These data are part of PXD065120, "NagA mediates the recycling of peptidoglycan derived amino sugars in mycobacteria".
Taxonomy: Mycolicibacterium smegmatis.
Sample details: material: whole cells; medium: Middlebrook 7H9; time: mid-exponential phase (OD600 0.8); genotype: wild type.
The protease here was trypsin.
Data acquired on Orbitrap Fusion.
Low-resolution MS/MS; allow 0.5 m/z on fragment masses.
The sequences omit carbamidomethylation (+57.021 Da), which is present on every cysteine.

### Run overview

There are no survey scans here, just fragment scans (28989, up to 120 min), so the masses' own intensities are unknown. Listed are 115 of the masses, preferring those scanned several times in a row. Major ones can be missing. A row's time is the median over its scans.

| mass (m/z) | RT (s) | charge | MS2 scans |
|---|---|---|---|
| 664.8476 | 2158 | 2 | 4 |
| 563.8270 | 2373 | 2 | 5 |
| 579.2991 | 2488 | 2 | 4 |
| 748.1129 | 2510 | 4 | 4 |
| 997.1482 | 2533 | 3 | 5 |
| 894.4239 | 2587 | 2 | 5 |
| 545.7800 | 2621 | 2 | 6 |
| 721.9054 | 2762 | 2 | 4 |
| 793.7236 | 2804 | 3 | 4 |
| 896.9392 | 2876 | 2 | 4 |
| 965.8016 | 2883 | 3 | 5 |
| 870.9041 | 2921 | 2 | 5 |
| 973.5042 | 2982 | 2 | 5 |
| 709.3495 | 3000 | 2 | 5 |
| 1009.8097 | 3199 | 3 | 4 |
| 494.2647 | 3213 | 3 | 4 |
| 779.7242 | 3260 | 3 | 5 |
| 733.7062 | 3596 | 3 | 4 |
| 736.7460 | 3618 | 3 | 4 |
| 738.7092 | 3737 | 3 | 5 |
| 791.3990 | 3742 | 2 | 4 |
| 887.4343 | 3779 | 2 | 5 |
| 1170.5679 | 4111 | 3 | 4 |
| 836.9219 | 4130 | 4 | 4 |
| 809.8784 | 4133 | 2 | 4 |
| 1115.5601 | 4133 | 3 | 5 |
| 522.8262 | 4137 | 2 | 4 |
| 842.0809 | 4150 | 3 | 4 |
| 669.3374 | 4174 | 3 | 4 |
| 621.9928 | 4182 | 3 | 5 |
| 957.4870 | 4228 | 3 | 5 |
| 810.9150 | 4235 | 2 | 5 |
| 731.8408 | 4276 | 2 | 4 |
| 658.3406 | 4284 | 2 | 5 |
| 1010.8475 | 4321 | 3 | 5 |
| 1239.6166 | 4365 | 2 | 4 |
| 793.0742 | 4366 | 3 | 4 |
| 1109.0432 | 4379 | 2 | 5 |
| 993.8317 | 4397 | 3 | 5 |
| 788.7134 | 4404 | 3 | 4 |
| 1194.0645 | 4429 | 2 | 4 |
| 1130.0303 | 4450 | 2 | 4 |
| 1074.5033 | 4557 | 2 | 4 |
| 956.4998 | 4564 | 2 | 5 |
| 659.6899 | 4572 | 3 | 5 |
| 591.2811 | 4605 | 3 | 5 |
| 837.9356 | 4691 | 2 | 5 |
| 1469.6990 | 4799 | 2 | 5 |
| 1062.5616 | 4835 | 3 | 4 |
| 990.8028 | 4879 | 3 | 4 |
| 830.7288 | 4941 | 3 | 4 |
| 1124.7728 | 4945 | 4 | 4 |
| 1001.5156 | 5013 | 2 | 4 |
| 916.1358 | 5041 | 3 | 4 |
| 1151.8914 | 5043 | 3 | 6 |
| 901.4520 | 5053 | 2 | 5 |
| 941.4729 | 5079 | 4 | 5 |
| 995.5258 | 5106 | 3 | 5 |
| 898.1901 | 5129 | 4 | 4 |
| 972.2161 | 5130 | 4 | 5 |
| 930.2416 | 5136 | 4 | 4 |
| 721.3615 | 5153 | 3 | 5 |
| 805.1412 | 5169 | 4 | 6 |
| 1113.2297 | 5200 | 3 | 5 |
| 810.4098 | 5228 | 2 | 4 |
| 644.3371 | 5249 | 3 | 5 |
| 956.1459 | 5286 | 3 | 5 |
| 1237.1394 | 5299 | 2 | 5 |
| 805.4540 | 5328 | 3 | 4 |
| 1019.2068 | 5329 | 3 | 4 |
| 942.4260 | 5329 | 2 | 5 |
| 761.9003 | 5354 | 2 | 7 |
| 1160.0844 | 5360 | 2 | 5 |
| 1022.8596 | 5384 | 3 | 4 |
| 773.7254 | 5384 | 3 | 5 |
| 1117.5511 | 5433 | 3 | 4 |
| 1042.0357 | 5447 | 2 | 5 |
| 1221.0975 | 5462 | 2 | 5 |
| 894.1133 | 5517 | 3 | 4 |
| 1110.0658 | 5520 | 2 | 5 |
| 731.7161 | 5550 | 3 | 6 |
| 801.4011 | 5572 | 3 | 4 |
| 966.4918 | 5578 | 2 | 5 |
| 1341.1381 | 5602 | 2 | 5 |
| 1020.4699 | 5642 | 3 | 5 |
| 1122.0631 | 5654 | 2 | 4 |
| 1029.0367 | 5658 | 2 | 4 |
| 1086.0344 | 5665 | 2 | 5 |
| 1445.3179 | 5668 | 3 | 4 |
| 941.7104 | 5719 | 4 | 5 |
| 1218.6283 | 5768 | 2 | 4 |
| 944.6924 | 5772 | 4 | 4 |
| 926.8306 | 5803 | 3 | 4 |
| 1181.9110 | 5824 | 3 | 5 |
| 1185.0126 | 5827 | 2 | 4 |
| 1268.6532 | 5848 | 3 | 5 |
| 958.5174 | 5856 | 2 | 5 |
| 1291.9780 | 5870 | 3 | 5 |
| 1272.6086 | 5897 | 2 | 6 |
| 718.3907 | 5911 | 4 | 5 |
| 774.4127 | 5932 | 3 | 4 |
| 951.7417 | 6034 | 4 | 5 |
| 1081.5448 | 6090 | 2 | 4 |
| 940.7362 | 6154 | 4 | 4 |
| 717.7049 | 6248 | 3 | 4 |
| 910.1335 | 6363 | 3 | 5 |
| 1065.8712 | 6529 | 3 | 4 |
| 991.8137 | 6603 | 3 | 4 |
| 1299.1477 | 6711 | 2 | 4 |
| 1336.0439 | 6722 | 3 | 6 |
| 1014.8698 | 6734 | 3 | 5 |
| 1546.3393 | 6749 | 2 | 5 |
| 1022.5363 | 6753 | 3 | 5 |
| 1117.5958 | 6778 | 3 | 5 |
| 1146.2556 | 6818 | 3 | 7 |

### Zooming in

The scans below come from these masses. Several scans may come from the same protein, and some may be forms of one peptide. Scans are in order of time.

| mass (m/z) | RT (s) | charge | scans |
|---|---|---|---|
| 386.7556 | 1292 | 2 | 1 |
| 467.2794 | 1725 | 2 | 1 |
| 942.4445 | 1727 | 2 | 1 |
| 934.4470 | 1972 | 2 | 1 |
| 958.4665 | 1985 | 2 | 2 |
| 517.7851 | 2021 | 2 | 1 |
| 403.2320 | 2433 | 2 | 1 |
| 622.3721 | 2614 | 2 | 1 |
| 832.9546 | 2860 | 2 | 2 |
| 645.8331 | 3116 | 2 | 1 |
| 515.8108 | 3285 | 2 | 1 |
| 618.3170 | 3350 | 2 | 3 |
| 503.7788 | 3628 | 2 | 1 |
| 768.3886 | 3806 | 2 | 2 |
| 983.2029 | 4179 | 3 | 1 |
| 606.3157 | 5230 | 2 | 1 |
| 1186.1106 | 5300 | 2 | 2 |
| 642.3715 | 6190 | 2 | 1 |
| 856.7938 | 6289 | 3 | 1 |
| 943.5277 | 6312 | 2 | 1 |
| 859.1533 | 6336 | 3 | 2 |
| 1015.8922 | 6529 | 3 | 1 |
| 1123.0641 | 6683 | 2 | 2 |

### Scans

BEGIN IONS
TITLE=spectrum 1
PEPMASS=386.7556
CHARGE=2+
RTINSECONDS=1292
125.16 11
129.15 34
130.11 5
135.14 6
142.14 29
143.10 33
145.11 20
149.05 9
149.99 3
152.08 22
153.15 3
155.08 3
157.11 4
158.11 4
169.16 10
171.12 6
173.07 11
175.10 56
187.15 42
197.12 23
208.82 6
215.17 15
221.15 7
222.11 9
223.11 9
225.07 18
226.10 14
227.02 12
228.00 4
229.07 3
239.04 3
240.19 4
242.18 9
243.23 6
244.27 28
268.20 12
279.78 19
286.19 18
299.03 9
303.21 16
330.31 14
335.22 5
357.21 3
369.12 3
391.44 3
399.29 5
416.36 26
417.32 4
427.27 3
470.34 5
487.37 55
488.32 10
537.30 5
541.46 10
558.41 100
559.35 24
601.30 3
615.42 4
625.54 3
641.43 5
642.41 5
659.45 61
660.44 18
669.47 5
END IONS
Peak annotations: y1-H2O 157.11 | y1-NH3 158.11 | y1 175.10 | a2 187.15 | b2-H2O 197.12 | b2 215.17 | y4 2+ 244.27 | b3-H2O 268.20 | y5 2+ 279.78 | b3 286.19 | y2 303.21 | y6 2+ 330.31 | b4 357.21 | y3-NH3 399.29 | y3 416.36 | y3 iso1 417.32 | y4 487.37 | y4 iso1 488.32 | y5 558.41 | y5 iso1 559.35 | y6-H2O 641.43 | y6-NH3 642.41 | y6 659.45 | y6 iso1 660.44
Likeliest peptide: LTAALKR (0.99)
Protein: Iron-containing redox enzyme family protein (MSMEG_1773, A0QTA7)

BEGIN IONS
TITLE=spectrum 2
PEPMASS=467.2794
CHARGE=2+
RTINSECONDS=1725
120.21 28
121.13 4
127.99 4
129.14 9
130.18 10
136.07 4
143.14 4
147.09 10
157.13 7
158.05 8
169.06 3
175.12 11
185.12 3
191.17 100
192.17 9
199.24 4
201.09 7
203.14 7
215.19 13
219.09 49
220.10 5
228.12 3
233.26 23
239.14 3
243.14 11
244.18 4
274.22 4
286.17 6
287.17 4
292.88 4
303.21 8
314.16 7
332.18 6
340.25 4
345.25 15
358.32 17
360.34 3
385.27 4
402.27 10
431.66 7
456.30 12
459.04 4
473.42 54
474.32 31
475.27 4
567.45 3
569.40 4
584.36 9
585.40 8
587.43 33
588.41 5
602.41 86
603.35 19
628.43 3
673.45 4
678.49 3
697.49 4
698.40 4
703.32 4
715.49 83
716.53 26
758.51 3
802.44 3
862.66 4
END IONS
Peak annotations: imm F 120.21 | y1-H2O 129.14 | y1-NH3 130.18 | y1 147.09 | a2 191.17 | b2-H2O 201.09 | b2 219.09 | y2-NH3 286.17 | y2 303.21 | b3-H2O 314.16 | b3 332.18 | y6 2+ 358.32 | y3-NH3 385.27 | y3 402.27 | y4-NH3 456.30 | y4 473.42 | y5-H2O 584.36 | y5 602.41 | y5 iso1 603.35 | y6-H2O 697.49 | y6-NH3 698.40 | y6 715.49 | y6 iso1 716.53 | y7 862.66
Likeliest peptide: AFLEAVRK (0.99)
Protein: Iron-containing redox enzyme family protein (MSMEG_1773, A0QTA7)

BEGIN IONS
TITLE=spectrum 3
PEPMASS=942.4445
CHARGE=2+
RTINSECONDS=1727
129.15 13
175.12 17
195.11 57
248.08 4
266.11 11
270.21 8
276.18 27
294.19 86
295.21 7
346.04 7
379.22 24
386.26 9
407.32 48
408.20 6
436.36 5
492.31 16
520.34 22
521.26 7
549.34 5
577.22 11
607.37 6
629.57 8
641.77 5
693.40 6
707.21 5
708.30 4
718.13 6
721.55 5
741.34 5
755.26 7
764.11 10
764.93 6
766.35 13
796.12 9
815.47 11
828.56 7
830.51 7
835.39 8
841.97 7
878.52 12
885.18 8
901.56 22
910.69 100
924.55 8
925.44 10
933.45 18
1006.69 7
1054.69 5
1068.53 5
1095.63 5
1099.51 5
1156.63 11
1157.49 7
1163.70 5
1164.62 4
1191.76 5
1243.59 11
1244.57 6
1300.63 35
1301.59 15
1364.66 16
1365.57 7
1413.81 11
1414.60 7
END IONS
Peak annotations: y1 175.12 | b2 195.11 | a3 266.11 | b3-H2O 276.18 | b3 294.19 | a4 379.22 | b4 407.32 | b4 iso1 408.20 | a5 492.31 | b5 520.34 | b5 iso1 521.26 | a6 549.34 | b6 577.22 | b8 721.55 | y14 2+ 796.12 | y6 830.51 | b10 925.44 | precursor-H2O 2+ 933.45 | b11 1054.69 | b12 1191.76 | y12 1364.66 | y12 iso1 1365.57
Likeliest peptide: HGVILGSGGFEHNEQM(ox)R (0.99)
Protein: 3-oxosteroid 1-dehydrogenase (ksdD, A0R4S9)

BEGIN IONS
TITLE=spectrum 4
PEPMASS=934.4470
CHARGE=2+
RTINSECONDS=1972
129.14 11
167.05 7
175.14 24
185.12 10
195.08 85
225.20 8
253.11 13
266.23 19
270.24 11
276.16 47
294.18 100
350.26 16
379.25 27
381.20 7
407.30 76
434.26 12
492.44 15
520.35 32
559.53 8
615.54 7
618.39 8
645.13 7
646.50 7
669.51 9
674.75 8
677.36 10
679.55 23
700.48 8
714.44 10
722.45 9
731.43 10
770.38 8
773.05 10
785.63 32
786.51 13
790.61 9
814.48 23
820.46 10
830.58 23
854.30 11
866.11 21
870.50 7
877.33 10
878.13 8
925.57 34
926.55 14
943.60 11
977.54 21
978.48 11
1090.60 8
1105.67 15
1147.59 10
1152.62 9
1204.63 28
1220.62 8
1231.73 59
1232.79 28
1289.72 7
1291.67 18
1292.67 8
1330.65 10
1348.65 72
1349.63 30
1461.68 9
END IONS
Compared with scan 3, the neutral mass is about 15.99 Da lighter. The peaks in common include that scan's b2, b3, b4, b5 and y1. Shifted by that mass: scan 3's y6 to 814.48, y12 to 1348.65.
Peak annotations: a2 167.05 | y1 175.14 | b2 195.08 | a3 266.23 | b3-H2O 276.16 | b3 294.18 | a4 379.25 | b4 407.30 | y3 434.26 | a5 492.44 | b5 520.35 | b6-H2O 559.53 | y5 677.36 | y13 2+ 731.43 | y6 814.48 | y16 2+ 866.11 | y7 943.60 | y8 1090.60 | y9 1147.59 | y10 1204.63 | y11 1291.67 | y11 iso1 1292.67 | y12-H2O 1330.65 | y12 1348.65 | y12 iso1 1349.63 | y13 1461.68
Likeliest peptide: HGVILGSGGFEHNEQMR (0.99)
Protein: 3-oxosteroid 1-dehydrogenase (ksdD, A0R4S9)

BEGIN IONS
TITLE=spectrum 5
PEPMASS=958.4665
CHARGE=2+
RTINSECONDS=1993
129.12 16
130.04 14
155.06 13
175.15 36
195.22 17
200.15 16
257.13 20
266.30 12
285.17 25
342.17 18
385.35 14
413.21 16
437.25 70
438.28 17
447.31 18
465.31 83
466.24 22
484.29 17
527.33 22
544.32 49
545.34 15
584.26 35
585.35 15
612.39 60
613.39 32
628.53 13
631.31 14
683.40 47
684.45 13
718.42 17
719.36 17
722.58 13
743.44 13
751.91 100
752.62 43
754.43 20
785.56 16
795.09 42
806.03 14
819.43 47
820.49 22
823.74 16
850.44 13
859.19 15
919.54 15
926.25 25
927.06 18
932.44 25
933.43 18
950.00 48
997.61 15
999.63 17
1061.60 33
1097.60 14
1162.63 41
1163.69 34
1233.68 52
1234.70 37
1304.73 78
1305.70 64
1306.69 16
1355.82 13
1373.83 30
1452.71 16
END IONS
Peak annotations: b2 129.12 | y1 175.15 | b3 200.15 | y2-H2O 285.17 | a6 437.25 | y4 or b6-H2O 447.31 | b6 465.31 | b6 iso1 466.24 | y5-NH3 527.33 | y5 544.32 | y5 iso1 545.34 | b7 612.39 | b7 iso1 613.39 | y6 631.31 | b8 683.40 | b8 iso1 684.45 | y7 718.42 | b9 754.43 | y15 2+ 795.09 | y8 819.43 | y8 iso1 820.49 | y16 2+ 823.74 | y17 2+ 859.19 | y9 932.44 | y9 iso1 933.43 | y10 1061.60 | b12 1097.60 | y11 1162.63 | y11 iso1 1163.69 | y12 1233.68 | y12 iso1 1234.70 | y13 1304.73 | y13 iso1 1305.70
Likeliest peptide: GAAAGHFAATEITSSPGSQR (0.99)
Protein: Iron-containing redox enzyme family protein (MSMEG_1773, A0QTA7)

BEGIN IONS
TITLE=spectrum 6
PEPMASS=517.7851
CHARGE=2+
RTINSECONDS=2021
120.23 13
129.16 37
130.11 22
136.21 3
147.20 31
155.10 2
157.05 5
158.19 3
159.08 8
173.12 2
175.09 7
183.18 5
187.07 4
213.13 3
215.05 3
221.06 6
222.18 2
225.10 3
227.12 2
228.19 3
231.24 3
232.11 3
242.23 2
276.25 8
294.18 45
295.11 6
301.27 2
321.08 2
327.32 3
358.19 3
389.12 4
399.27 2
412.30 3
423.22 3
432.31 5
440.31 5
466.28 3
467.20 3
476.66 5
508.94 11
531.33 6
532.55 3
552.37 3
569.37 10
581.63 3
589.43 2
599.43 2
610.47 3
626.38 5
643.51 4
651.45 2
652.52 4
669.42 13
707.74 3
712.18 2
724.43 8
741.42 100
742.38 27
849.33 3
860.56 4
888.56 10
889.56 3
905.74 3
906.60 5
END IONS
Peak annotations: imm F 120.23 | a1 129.16 | y1 147.20 | a2 242.23 | y2-H2O or b5-H2O 2+ 276.25 | y2 294.18 | b3 327.32 | a4 412.30 | b4-NH3 423.22 | b4 440.31 | y4 466.28 | precursor-H2O 2+ 508.94 | b5-NH3 552.37 | b5 569.37 | b6 626.38 | b7-NH3 724.43 | b7 741.42 | b7 iso1 742.38 | b8 888.56 | b8 iso1 889.56
Likeliest peptide: RLGIEGDFK (0.99)
Protein: Acetylglutamate kinase (argB, A0QYT0)

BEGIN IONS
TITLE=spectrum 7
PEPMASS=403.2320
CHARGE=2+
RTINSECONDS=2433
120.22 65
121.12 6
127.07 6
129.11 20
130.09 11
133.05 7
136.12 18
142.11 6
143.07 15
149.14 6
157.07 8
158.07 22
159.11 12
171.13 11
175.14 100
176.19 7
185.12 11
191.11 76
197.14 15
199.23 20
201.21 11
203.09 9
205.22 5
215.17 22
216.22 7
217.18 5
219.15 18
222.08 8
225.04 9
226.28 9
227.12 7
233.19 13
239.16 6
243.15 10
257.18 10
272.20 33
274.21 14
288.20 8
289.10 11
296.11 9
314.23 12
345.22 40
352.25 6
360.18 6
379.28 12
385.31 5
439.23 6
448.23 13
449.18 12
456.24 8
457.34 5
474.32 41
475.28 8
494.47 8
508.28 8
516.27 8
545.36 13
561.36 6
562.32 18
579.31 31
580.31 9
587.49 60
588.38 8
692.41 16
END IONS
Relative to scan 2, the neutral mass is about 128.09 Da lighter. Recurring here: that scan's b2. Moved by the same mass: that scan's y2 to 175.14 (y1 here), y3 to 274.21 (y2 here), y4 to 345.22 (y3 here), y5 to 474.32 (y4 here), y6 to 587.49 (y5 here).
Peak annotations: imm F 120.22 | y1-NH3 158.07 | y1 175.14 | a2 191.11 | b2-H2O 201.21 | b2 219.15 | y2-NH3 257.18 | y2 274.21 | b3-H2O 314.23 | y3 345.22 | y4-H2O 456.24 | y4 474.32 | y4 iso1 475.28 | y5 587.49 | y5 iso1 588.38
Likeliest peptide: AFLEAVR (0.99)
Protein: Iron-containing redox enzyme family protein (MSMEG_1773, A0QTA7)

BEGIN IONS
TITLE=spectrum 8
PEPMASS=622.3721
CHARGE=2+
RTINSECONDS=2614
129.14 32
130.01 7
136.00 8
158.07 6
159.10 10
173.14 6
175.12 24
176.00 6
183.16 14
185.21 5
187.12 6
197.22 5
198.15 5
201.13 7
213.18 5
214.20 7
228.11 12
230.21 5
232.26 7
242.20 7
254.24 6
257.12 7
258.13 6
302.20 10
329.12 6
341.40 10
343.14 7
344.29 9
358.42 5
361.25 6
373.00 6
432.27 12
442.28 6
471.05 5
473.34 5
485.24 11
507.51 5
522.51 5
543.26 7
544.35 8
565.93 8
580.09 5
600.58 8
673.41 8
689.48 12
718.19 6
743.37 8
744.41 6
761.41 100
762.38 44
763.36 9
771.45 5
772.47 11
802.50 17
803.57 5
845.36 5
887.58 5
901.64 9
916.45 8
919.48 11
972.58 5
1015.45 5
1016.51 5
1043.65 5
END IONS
Peak annotations: y1-NH3 158.07 | a2 173.14 | y1 175.12 | b2-H2O 183.16 | b2 201.13 | y2-H2O 214.20 | y2 232.26 | b3-H2O 254.24 | b5 442.28 | y4 473.34 | y10 2+ 522.51 | y11 2+ 565.93 | y6 689.48 | b8 771.45 | y7 802.50 | y7 iso1 803.57 | y8 901.64 | y9 972.58 | y10 1043.65
Likeliest peptide: ISAAVISELKGR (0.99)
Protein: Iron-containing redox enzyme family protein (MSMEG_1773, A0QTA7)

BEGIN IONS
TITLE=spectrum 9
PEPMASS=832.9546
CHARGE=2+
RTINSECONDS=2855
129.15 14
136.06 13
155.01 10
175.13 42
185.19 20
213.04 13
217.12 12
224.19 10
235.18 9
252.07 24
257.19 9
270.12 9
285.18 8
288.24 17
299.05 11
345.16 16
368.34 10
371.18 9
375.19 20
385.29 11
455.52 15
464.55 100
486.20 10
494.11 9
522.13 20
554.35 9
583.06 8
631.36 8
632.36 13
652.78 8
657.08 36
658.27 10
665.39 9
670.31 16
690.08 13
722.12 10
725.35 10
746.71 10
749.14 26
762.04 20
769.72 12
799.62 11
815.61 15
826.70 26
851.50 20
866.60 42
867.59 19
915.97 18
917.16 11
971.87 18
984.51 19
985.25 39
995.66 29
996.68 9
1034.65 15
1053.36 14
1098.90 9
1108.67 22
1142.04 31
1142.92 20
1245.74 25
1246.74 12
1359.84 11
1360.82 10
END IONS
Peak annotations: y1 175.13 | y2 288.24 | y3-NH3 368.34 | y3 385.29 | b6 or y5 670.31 | y12 2+ 749.14 | y6 769.72 | y7 866.60 | y7 iso1 867.59 | y8 or b9 995.66 | y9 1108.67 | y10 1245.74 | y10 iso1 1246.74 | y11 1359.84 | y11 iso1 1360.82
Likeliest peptide: APHNHLEPVWVPLR (0.99)
Protein: Iron-containing redox enzyme family protein (MSMEG_1773, A0QTA7)

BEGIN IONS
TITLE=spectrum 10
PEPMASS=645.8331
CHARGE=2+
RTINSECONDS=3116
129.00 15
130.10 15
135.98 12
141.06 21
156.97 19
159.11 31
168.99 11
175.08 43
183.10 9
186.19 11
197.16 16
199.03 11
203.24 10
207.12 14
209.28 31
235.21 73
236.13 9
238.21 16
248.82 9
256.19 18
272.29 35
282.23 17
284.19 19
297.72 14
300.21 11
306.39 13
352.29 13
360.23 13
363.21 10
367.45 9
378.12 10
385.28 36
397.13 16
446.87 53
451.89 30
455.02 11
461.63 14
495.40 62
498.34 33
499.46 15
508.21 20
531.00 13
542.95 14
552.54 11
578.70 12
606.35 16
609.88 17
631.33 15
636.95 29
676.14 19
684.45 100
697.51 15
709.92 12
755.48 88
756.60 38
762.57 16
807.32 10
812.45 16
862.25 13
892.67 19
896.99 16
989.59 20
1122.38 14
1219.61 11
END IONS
Peak annotations: b2-H2O 168.99 | y1 175.08 | y2 272.29 | b3-H2O 284.19 | y3 385.28 | y7 2+ 446.87 | y8 2+ 495.40 | y4 498.34 | a5 508.21 | precursor-H2O 2+ 636.95 | y5 684.45 | y6 755.48 | y6 iso1 756.60 | y7 892.67 | y8 989.59
Likeliest peptide: EGDPHAWLIPR (0.99)
Protein: Iron-containing redox enzyme family protein (MSMEG_1773, A0QTA7)

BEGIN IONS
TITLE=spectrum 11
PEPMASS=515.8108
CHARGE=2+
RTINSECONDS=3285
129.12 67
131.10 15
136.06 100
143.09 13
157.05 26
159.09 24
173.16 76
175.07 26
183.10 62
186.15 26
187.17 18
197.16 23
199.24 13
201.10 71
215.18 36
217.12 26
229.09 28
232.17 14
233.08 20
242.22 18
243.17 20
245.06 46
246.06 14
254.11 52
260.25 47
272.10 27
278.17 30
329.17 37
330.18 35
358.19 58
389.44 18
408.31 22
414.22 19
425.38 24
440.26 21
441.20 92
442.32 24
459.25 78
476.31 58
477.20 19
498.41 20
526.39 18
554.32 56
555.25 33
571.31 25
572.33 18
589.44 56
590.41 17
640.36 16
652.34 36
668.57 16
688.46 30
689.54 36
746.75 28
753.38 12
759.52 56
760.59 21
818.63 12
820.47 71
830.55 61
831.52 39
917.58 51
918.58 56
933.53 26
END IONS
Relative to scan 8, the neutral mass is about 213.12 Da lighter. Shared peaks include scan 8's b2. Moved by the same mass: scan 8's y4 to 260.25 (y2 here), y6 to 476.31 (y4 here), y7 to 589.44 (y5 here), y8 to 688.46 (y6 here), y9 to 759.52 (y7 here).
Peak annotations: y1-H2O 129.12 | a2 173.16 | b2-H2O 183.10 | b2 201.10 | y2-H2O 242.22 | y2-NH3 243.17 | b3-H2O 254.11 | y2 260.25 | b3 272.10 | y9 2+ or y4-NH3 459.25 | y4 476.31 | y4 iso1 477.20 | y5 589.44 | y5 iso1 590.41 | y6 688.46 | b8-H2O 753.38 | y7 759.52 | y7 iso1 760.59 | y8 830.55 | y8 iso1 831.52 | y9 917.58
Likeliest peptide: ISAAVISELK (0.99)
Protein: Iron-containing redox enzyme family protein (MSMEG_1773, A0QTA7)

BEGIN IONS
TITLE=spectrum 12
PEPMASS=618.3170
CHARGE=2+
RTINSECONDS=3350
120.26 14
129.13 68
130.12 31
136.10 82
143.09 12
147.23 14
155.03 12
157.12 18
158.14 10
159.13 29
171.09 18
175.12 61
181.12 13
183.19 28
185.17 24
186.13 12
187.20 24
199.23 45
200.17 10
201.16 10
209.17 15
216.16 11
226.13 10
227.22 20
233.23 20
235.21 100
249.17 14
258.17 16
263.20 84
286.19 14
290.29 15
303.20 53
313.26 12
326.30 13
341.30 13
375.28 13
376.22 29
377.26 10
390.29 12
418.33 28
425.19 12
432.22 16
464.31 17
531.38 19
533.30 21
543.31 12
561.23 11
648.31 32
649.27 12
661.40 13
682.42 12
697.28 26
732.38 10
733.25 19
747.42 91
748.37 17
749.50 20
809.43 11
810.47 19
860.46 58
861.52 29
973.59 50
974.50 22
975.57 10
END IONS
Peak annotations: imm Y 136.10 | y1-H2O 157.12 | y1 175.12 | a2 235.21 | b2 263.20 | y3-NH3 286.19 | y3 303.20 | b3 376.22 | b3 iso1 377.26 | y4 418.33 | y5 533.30 | y6 648.31 | y6 iso1 649.27 | y7 747.42 | y7 iso1 748.37 | y8 860.46 | y8 iso1 861.52 | y9 973.59 | y9 iso1 974.50
Likeliest peptide: VYLIVDDDGAR (0.99)
Protein: Luciferase-like domain-containing protein (MSMEG_1475, A0QSG9)

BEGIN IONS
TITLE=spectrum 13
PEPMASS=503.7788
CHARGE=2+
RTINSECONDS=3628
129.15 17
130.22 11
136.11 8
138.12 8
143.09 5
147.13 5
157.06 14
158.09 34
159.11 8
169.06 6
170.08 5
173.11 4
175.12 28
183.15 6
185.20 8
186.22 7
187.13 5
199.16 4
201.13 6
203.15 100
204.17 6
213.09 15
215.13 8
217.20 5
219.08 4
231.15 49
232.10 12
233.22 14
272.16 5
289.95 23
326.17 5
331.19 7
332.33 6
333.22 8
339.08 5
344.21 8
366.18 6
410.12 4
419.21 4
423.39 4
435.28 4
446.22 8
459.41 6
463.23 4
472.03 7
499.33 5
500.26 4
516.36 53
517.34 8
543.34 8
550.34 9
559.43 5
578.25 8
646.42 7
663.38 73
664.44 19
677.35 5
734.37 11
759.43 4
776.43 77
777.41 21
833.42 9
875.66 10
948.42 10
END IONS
Peak annotations: y1-H2O 157.06 | y1-NH3 158.09 | y1 175.12 | a2 203.15 | b2-H2O 213.09 | y2-NH3 215.13 | b2 231.15 | b3-H2O 326.17 | y3 331.19 | b3 344.21 | y4 459.41 | y5-NH3 499.33 | y5 516.36 | y5 iso1 517.34 | y6-NH3 646.42 | y6 663.38 | y6 iso1 664.44 | y7-NH3 759.43 | y7 776.43 | y7 iso1 777.41 | y8 875.66
Likeliest peptide: MVLFGQVGR (0.99)
Protein: Acetylglutamate kinase (argB, A0QYT0)

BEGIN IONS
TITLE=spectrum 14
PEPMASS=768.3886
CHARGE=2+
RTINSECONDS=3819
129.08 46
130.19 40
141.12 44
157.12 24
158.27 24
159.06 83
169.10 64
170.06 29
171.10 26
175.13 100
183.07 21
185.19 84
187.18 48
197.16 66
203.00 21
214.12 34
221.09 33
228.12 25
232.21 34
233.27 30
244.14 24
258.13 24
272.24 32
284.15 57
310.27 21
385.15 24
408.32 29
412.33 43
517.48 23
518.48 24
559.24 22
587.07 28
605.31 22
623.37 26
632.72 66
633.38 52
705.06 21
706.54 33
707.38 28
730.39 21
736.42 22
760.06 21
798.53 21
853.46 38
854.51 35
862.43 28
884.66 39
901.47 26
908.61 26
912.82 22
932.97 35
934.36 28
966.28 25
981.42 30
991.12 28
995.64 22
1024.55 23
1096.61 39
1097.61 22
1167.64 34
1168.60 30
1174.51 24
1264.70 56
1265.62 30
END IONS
Peak annotations: b2-H2O 141.12 | y1-H2O 157.12 | b2 159.06 | y1 175.13 | a3 244.14 | b3 272.24 | a5 412.33 | y4 518.48 | y5 605.31 | y6 706.54 | y7 853.46 | y8 981.42 | y9 1096.61 | y9 iso1 1097.61 | y10 1167.64 | y10 iso1 1168.60 | y11 1264.70 | y11 iso1 1265.62
Likeliest peptide: TGLPADQFTSTIER (0.99)
Protein: 3-oxosteroid 1-dehydrogenase (ksdD, A0R4S9)

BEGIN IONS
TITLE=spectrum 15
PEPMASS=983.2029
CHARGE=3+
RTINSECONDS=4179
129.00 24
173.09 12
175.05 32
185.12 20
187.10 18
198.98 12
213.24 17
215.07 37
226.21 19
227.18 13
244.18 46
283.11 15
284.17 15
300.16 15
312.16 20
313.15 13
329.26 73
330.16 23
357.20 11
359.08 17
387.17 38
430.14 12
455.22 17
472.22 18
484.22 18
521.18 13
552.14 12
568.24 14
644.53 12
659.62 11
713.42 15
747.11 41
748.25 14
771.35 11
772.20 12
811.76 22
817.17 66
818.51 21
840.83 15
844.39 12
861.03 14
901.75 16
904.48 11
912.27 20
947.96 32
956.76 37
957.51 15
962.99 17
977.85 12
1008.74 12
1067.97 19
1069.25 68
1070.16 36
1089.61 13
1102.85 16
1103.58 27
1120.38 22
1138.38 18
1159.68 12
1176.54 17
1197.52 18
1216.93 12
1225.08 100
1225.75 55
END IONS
Peak annotations: a2 187.10 | b2 215.07 | y2-H2O 226.21 | y2 244.18 | b3-H2O 312.16 | b4 387.17 | a5 472.22 | y19 3+ 713.42 | y20 3+ 747.11 | y22 3+ or b22 3+ 817.17 | y17 2+ 956.76 | y19 2+ 1069.25 | y11 1197.52 | y22 2+ or b22 2+ 1225.08
Likeliest peptide: DVDGLPITPKPVQRPHPPIWFGANAPK (0.90)
Protein: Luciferase-like domain-containing protein (MSMEG_1475, A0QSG9)

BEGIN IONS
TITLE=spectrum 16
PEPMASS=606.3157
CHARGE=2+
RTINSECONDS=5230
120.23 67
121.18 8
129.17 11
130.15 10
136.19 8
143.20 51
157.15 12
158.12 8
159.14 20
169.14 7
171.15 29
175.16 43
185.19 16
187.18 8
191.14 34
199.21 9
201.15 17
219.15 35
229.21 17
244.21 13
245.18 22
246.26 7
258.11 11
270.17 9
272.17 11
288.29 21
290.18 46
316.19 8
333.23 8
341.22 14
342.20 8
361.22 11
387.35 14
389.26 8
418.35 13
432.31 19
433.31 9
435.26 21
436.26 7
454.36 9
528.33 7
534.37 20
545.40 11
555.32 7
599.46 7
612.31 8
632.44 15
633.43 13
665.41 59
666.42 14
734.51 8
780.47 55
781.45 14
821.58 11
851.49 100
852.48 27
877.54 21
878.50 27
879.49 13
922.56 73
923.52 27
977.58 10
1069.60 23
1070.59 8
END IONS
Peak annotations: imm F 120.23 | b2 143.20 | y1-H2O 157.15 | y1 175.16 | y2-H2O 270.17 | b3-H2O 272.17 | y2 288.29 | b3 290.18 | a4 or y5 2+ 333.23 | b4 361.22 | b5 432.31 | y3 435.26 | y3 iso1 436.26 | y4 534.37 | y5 665.41 | y5 iso1 666.42 | y6 780.47 | y6 iso1 781.45 | y7 851.49 | y7 iso1 852.48 | y8 922.56 | y8 iso1 923.52 | y9 1069.60 | y9 iso1 1070.59
Likeliest peptide: AAFAADMVFLR (0.99)
Protein: Acetylglutamate kinase (argB, A0QYT0)

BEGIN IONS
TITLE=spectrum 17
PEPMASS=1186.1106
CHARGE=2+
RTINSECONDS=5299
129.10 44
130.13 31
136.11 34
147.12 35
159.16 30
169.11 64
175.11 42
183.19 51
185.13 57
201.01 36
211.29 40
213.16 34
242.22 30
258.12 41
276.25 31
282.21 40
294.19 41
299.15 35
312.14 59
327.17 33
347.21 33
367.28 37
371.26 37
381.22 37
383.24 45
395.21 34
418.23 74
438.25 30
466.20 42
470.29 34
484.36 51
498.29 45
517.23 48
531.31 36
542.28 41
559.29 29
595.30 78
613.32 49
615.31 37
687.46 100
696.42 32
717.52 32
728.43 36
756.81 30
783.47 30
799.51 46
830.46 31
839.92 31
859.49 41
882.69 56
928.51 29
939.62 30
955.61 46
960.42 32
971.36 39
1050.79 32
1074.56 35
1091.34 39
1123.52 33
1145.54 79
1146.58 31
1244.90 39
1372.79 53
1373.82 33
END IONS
Peak annotations: y1-H2O 129.10 | y1 147.12 | imm W 159.16 | b2 169.11 | y2 276.25 | b3 282.21 | y3 347.21 | b4 383.24 | y4 418.23 | b5 484.36 | y5 517.23 | b6-H2O 595.30 | b6 613.32 | y7 687.46 | b7 799.51 | y9 859.49 | y10 960.42 | y11 1074.56 | y12 1145.54 | y12 iso1 1146.58 | y15 1372.79 | y15 iso1 1373.82
Likeliest peptide: APITTEWTVGAVANTGDGIVAAEK (0.99)
Protein: 3-oxosteroid 1-dehydrogenase (ksdD, A0R4S9)

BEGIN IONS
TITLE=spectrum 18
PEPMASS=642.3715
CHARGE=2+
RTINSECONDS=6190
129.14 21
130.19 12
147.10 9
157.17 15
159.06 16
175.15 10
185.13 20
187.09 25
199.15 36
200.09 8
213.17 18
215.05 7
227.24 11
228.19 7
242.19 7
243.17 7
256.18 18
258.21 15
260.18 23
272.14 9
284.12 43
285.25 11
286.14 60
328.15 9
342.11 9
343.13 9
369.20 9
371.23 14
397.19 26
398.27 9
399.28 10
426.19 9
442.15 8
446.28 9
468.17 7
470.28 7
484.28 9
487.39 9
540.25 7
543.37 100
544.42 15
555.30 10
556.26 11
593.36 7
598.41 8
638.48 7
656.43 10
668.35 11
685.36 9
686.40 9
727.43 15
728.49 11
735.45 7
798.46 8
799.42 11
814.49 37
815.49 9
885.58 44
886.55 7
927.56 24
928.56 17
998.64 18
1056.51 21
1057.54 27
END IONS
Peak annotations: y1-H2O 129.14 | y1 147.10 | b2 187.09 | y2-H2O 242.19 | a3 258.21 | y2 260.18 | b3 286.14 | a4 371.23 | b4 399.28 | y3 446.28 | b5 470.28 | y4 543.37 | y4 iso1 544.42 | y5-H2O 638.48 | y5 656.43 | y6 727.43 | y7 814.49 | y7 iso1 815.49 | y8 885.58 | y8 iso1 886.55 | y9 998.64
Likeliest peptide: ADVLASALPWLK (0.99)
Protein: Acetylglutamate kinase (argB, A0QYT0)

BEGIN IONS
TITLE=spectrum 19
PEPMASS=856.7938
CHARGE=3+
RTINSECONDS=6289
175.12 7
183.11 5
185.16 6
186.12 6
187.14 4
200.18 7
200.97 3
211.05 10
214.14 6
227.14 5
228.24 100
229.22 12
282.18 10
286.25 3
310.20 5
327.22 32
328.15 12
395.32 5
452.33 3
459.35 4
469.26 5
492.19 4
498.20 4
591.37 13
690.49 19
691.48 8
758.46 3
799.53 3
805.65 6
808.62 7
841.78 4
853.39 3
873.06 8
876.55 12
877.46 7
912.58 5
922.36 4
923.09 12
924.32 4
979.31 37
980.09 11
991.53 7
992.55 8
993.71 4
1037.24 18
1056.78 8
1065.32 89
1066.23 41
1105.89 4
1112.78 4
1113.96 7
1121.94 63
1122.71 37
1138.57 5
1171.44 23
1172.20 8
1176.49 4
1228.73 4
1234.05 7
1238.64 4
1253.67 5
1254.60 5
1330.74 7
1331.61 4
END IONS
Peak annotations: y1 175.12 | a2 200.18 | b2-NH3 211.05 | b2 228.24 | b3-NH3 310.20 | b3 327.22 | y4 492.19 | y5 591.37 | y6 690.49 | y6 iso1 691.48 | y14 2+ 808.62 | y15 2+ 873.06 | y8 876.55 | y8 iso1 877.46 | y17 2+ 979.31 | y9 991.53 | y19 2+ 1065.32 | y20 2+ 1121.94 | y21 2+ 1171.44 | b11 1238.64 | y12 1330.74 | y12 iso1 1331.61
Likeliest peptide: LNVIGDLVEREPELDADVVFGIR (0.99)
Protein: Iron-containing redox enzyme family protein (MSMEG_1773, A0QTA7)

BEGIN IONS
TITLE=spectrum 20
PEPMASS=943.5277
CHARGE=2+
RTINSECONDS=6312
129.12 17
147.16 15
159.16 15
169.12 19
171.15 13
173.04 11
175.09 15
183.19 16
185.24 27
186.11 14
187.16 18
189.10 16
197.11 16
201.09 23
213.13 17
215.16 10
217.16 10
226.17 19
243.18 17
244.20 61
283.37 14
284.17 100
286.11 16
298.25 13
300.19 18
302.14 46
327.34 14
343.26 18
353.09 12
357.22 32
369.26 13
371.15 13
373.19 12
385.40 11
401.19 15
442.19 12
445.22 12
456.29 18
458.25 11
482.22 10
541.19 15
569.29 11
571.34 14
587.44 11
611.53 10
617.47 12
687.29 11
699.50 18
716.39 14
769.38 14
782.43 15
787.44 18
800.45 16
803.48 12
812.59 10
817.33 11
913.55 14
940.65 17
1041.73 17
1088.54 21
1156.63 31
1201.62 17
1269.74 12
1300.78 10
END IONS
Peak annotations: y1-H2O 129.12 | y1 147.16 | b2-H2O 171.15 | b2 189.10 | y2-H2O 226.17 | y2 244.20 | b3-H2O 284.17 | b3 302.14 | y3 357.22 | a4 373.19 | b4 401.19 | b6 617.47 | y6 699.50 | y7 812.59 | y9 940.65 | y10 1041.73 | y11 1156.63 | y12 1269.74
Likeliest peptide: TSLVSEIDTGALTQLLPK (0.99)
Protein: Acetylglutamate kinase (argB, A0QYT0)

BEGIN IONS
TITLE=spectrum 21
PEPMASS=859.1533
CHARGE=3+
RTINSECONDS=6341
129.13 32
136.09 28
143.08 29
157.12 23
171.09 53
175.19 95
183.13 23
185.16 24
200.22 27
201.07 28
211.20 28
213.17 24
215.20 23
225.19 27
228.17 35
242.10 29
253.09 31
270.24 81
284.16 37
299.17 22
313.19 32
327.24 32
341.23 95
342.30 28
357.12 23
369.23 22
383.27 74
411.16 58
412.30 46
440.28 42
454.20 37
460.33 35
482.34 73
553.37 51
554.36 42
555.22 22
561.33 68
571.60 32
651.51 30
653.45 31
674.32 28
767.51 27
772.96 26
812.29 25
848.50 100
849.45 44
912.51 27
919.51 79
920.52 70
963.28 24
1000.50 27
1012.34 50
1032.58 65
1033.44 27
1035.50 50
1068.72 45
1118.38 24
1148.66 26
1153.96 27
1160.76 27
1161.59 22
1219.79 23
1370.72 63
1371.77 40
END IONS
Peak annotations: a2 143.08 | y1-H2O 157.12 | b2 171.09 | y1 175.19 | a3 242.10 | b3 270.24 | b4 341.23 | b5 440.28 | y4 460.33 | b6 553.37 | y5 561.33 | y6 674.32 | y15 2+ 812.29 | y8 848.50 | y8 iso1 849.45 | y9 919.51 | y19 2+ 1012.34 | y10 1032.58 | y10 iso1 1033.44 | y20 2+ 1068.72 | y21 2+ 1118.38 | y22 2+ 1153.96 | y11 1160.76 | y11 iso1 1161.59 | y13 1370.72 | y13 iso1 1371.77
Likeliest peptide: LGVAVLVTSLHDPLQLASSITAVDR (0.99)
Protein: Luciferase-like domain-containing protein (MSMEG_1475, A0QSG9)

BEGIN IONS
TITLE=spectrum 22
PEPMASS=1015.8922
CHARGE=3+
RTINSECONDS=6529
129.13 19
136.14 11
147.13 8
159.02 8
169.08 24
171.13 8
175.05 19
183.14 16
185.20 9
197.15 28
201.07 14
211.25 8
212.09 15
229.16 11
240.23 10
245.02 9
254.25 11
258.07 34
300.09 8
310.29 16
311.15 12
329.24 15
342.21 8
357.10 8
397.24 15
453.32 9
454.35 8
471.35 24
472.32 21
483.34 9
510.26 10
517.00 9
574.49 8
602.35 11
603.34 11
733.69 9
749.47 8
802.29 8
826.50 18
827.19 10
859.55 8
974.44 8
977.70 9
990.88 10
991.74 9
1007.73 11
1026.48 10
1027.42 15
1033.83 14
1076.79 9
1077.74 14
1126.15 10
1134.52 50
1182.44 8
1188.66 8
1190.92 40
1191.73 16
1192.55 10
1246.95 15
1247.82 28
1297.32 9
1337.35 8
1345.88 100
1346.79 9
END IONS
Peak annotations: imm Y 136.14 | y1 175.05 | b2-H2O 183.14 | b2 201.07 | b3 258.07 | b4 357.10 | y9 2+ 517.00 | y10 2+ 574.49 | y7-NH3 802.29 | y14 2+ 826.50 | y17 2+ 990.88 | b19 2+ 1007.73 | y18 2+ 1026.48 | y20 2+ 1134.52 | y21 2+ 1190.92
Likeliest peptide: EAGVPVLLNTALTDLYVEDGRVLGIYVR (0.99)
Protein: 3-oxosteroid 1-dehydrogenase (ksdD, A0R4S9)

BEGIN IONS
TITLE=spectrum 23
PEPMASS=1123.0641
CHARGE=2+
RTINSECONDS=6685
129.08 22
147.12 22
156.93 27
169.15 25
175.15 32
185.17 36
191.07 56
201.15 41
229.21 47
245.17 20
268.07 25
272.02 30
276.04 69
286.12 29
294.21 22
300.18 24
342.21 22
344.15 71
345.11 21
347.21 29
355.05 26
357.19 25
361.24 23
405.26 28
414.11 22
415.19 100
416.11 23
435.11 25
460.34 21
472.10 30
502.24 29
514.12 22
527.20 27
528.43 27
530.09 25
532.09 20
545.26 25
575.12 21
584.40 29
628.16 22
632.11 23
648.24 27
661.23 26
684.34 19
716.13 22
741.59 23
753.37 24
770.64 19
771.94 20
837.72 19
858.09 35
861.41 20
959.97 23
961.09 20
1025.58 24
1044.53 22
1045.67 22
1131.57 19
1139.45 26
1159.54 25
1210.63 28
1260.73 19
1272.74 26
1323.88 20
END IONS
Peak annotations: y1-H2O 129.08 | y1 147.12 | a2 191.07 | b2-H2O 201.15 | b3 276.04 | y2 294.21 | a4 347.21 | b4-H2O 357.19 | b5-H2O 472.10 | y6 648.24 | y8-NH3 861.41 | y9 1025.58 | y10 1139.45 | y11 1210.63
Likeliest peptide: AFGVDPSTFIANFTEGLALM(ox)K (0.90)
Protein: Luciferase-like domain-containing protein (MSMEG_1475, A0QSG9)

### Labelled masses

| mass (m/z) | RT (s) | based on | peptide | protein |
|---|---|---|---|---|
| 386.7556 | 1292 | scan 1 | LTAALKR | Iron-containing redox enzyme family protein (A0QTA7) |
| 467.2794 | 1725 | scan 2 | AFLEAVRK | Iron-containing redox enzyme family protein (A0QTA7) |
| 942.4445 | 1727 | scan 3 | HGVILGSGGFEHNEQM(ox)R | ksdD |
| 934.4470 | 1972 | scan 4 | HGVILGSGGFEHNEQMR | ksdD |
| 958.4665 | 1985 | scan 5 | GAAAGHFAATEITSSPGSQR | Iron-containing redox enzyme family protein (A0QTA7) |
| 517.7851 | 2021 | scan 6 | RLGIEGDFK | argB |
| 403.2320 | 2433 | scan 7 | AFLEAVR | Iron-containing redox enzyme family protein (A0QTA7) |
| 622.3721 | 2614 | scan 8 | ISAAVISELKGR | Iron-containing redox enzyme family protein (A0QTA7) |
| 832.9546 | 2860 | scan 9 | APHNHLEPVWVPLR | Iron-containing redox enzyme family protein (A0QTA7) |
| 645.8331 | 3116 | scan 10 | EGDPHAWLIPR | Iron-containing redox enzyme family protein (A0QTA7) |
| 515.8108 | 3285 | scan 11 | ISAAVISELK | Iron-containing redox enzyme family protein (A0QTA7) |
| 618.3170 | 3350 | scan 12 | VYLIVDDDGAR | Luciferase-like domain-containing protein (A0QSG9) |
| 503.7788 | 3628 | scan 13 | MVLFGQVGR | argB |
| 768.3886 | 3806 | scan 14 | TGLPADQFTSTIER | ksdD |
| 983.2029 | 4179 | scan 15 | DVDGLPITPKPVQRPHPPIWFGANAPK | Luciferase-like domain-containing protein (A0QSG9) |
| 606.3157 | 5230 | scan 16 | AAFAADMVFLR | argB |
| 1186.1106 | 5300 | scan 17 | APITTEWTVGAVANTGDGIVAAEK | ksdD |
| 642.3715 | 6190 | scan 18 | ADVLASALPWLK | argB |
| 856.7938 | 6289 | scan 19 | LNVIGDLVEREPELDADVVFGIR | Iron-containing redox enzyme family protein (A0QTA7) |
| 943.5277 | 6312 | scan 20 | TSLVSEIDTGALTQLLPK | argB |
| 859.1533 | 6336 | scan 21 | LGVAVLVTSLHDPLQLASSITAVDR | Luciferase-like domain-containing protein (A0QSG9) |
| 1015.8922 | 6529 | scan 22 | EAGVPVLLNTALTDLYVEDGRVLGIYVR | ksdD |
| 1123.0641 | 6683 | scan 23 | AFGVDPSTFIANFTEGLALM(ox)K | Luciferase-like domain-containing protein (A0QSG9) |

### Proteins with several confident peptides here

- Scans 1, 2, 5, 7, 8, 9, 10, 11 and 19: 9 peptides of Iron-containing redox enzyme family protein (MSMEG_1773, A0QTA7). These scans cover residues 19-44, 91-98, 153-163, 235-261 and 288-310 of its 340 residues.
- Scans 3, 4, 14, 17 and 22: 4 peptides of 3-oxosteroid 1-dehydrogenase (ksdD, A0R4S9). These scans cover residues 221-248, 265-281, 287-310 and 432-445 of its 569 residues.
- Scans 6, 13, 16, 18 and 20: 5 peptides of Acetylglutamate kinase (argB, A0QYT0). These scans cover residues 12-23, 46-56, 78-86, 102-110 and 225-242 of its 293 residues.
- Scans 12, 15, 21 and 23: 4 peptides of Luciferase-like domain-containing protein (MSMEG_1475, A0QSG9). These scans cover residues 84-108, 129-149, 166-192 and 242-252 of its 326 residues.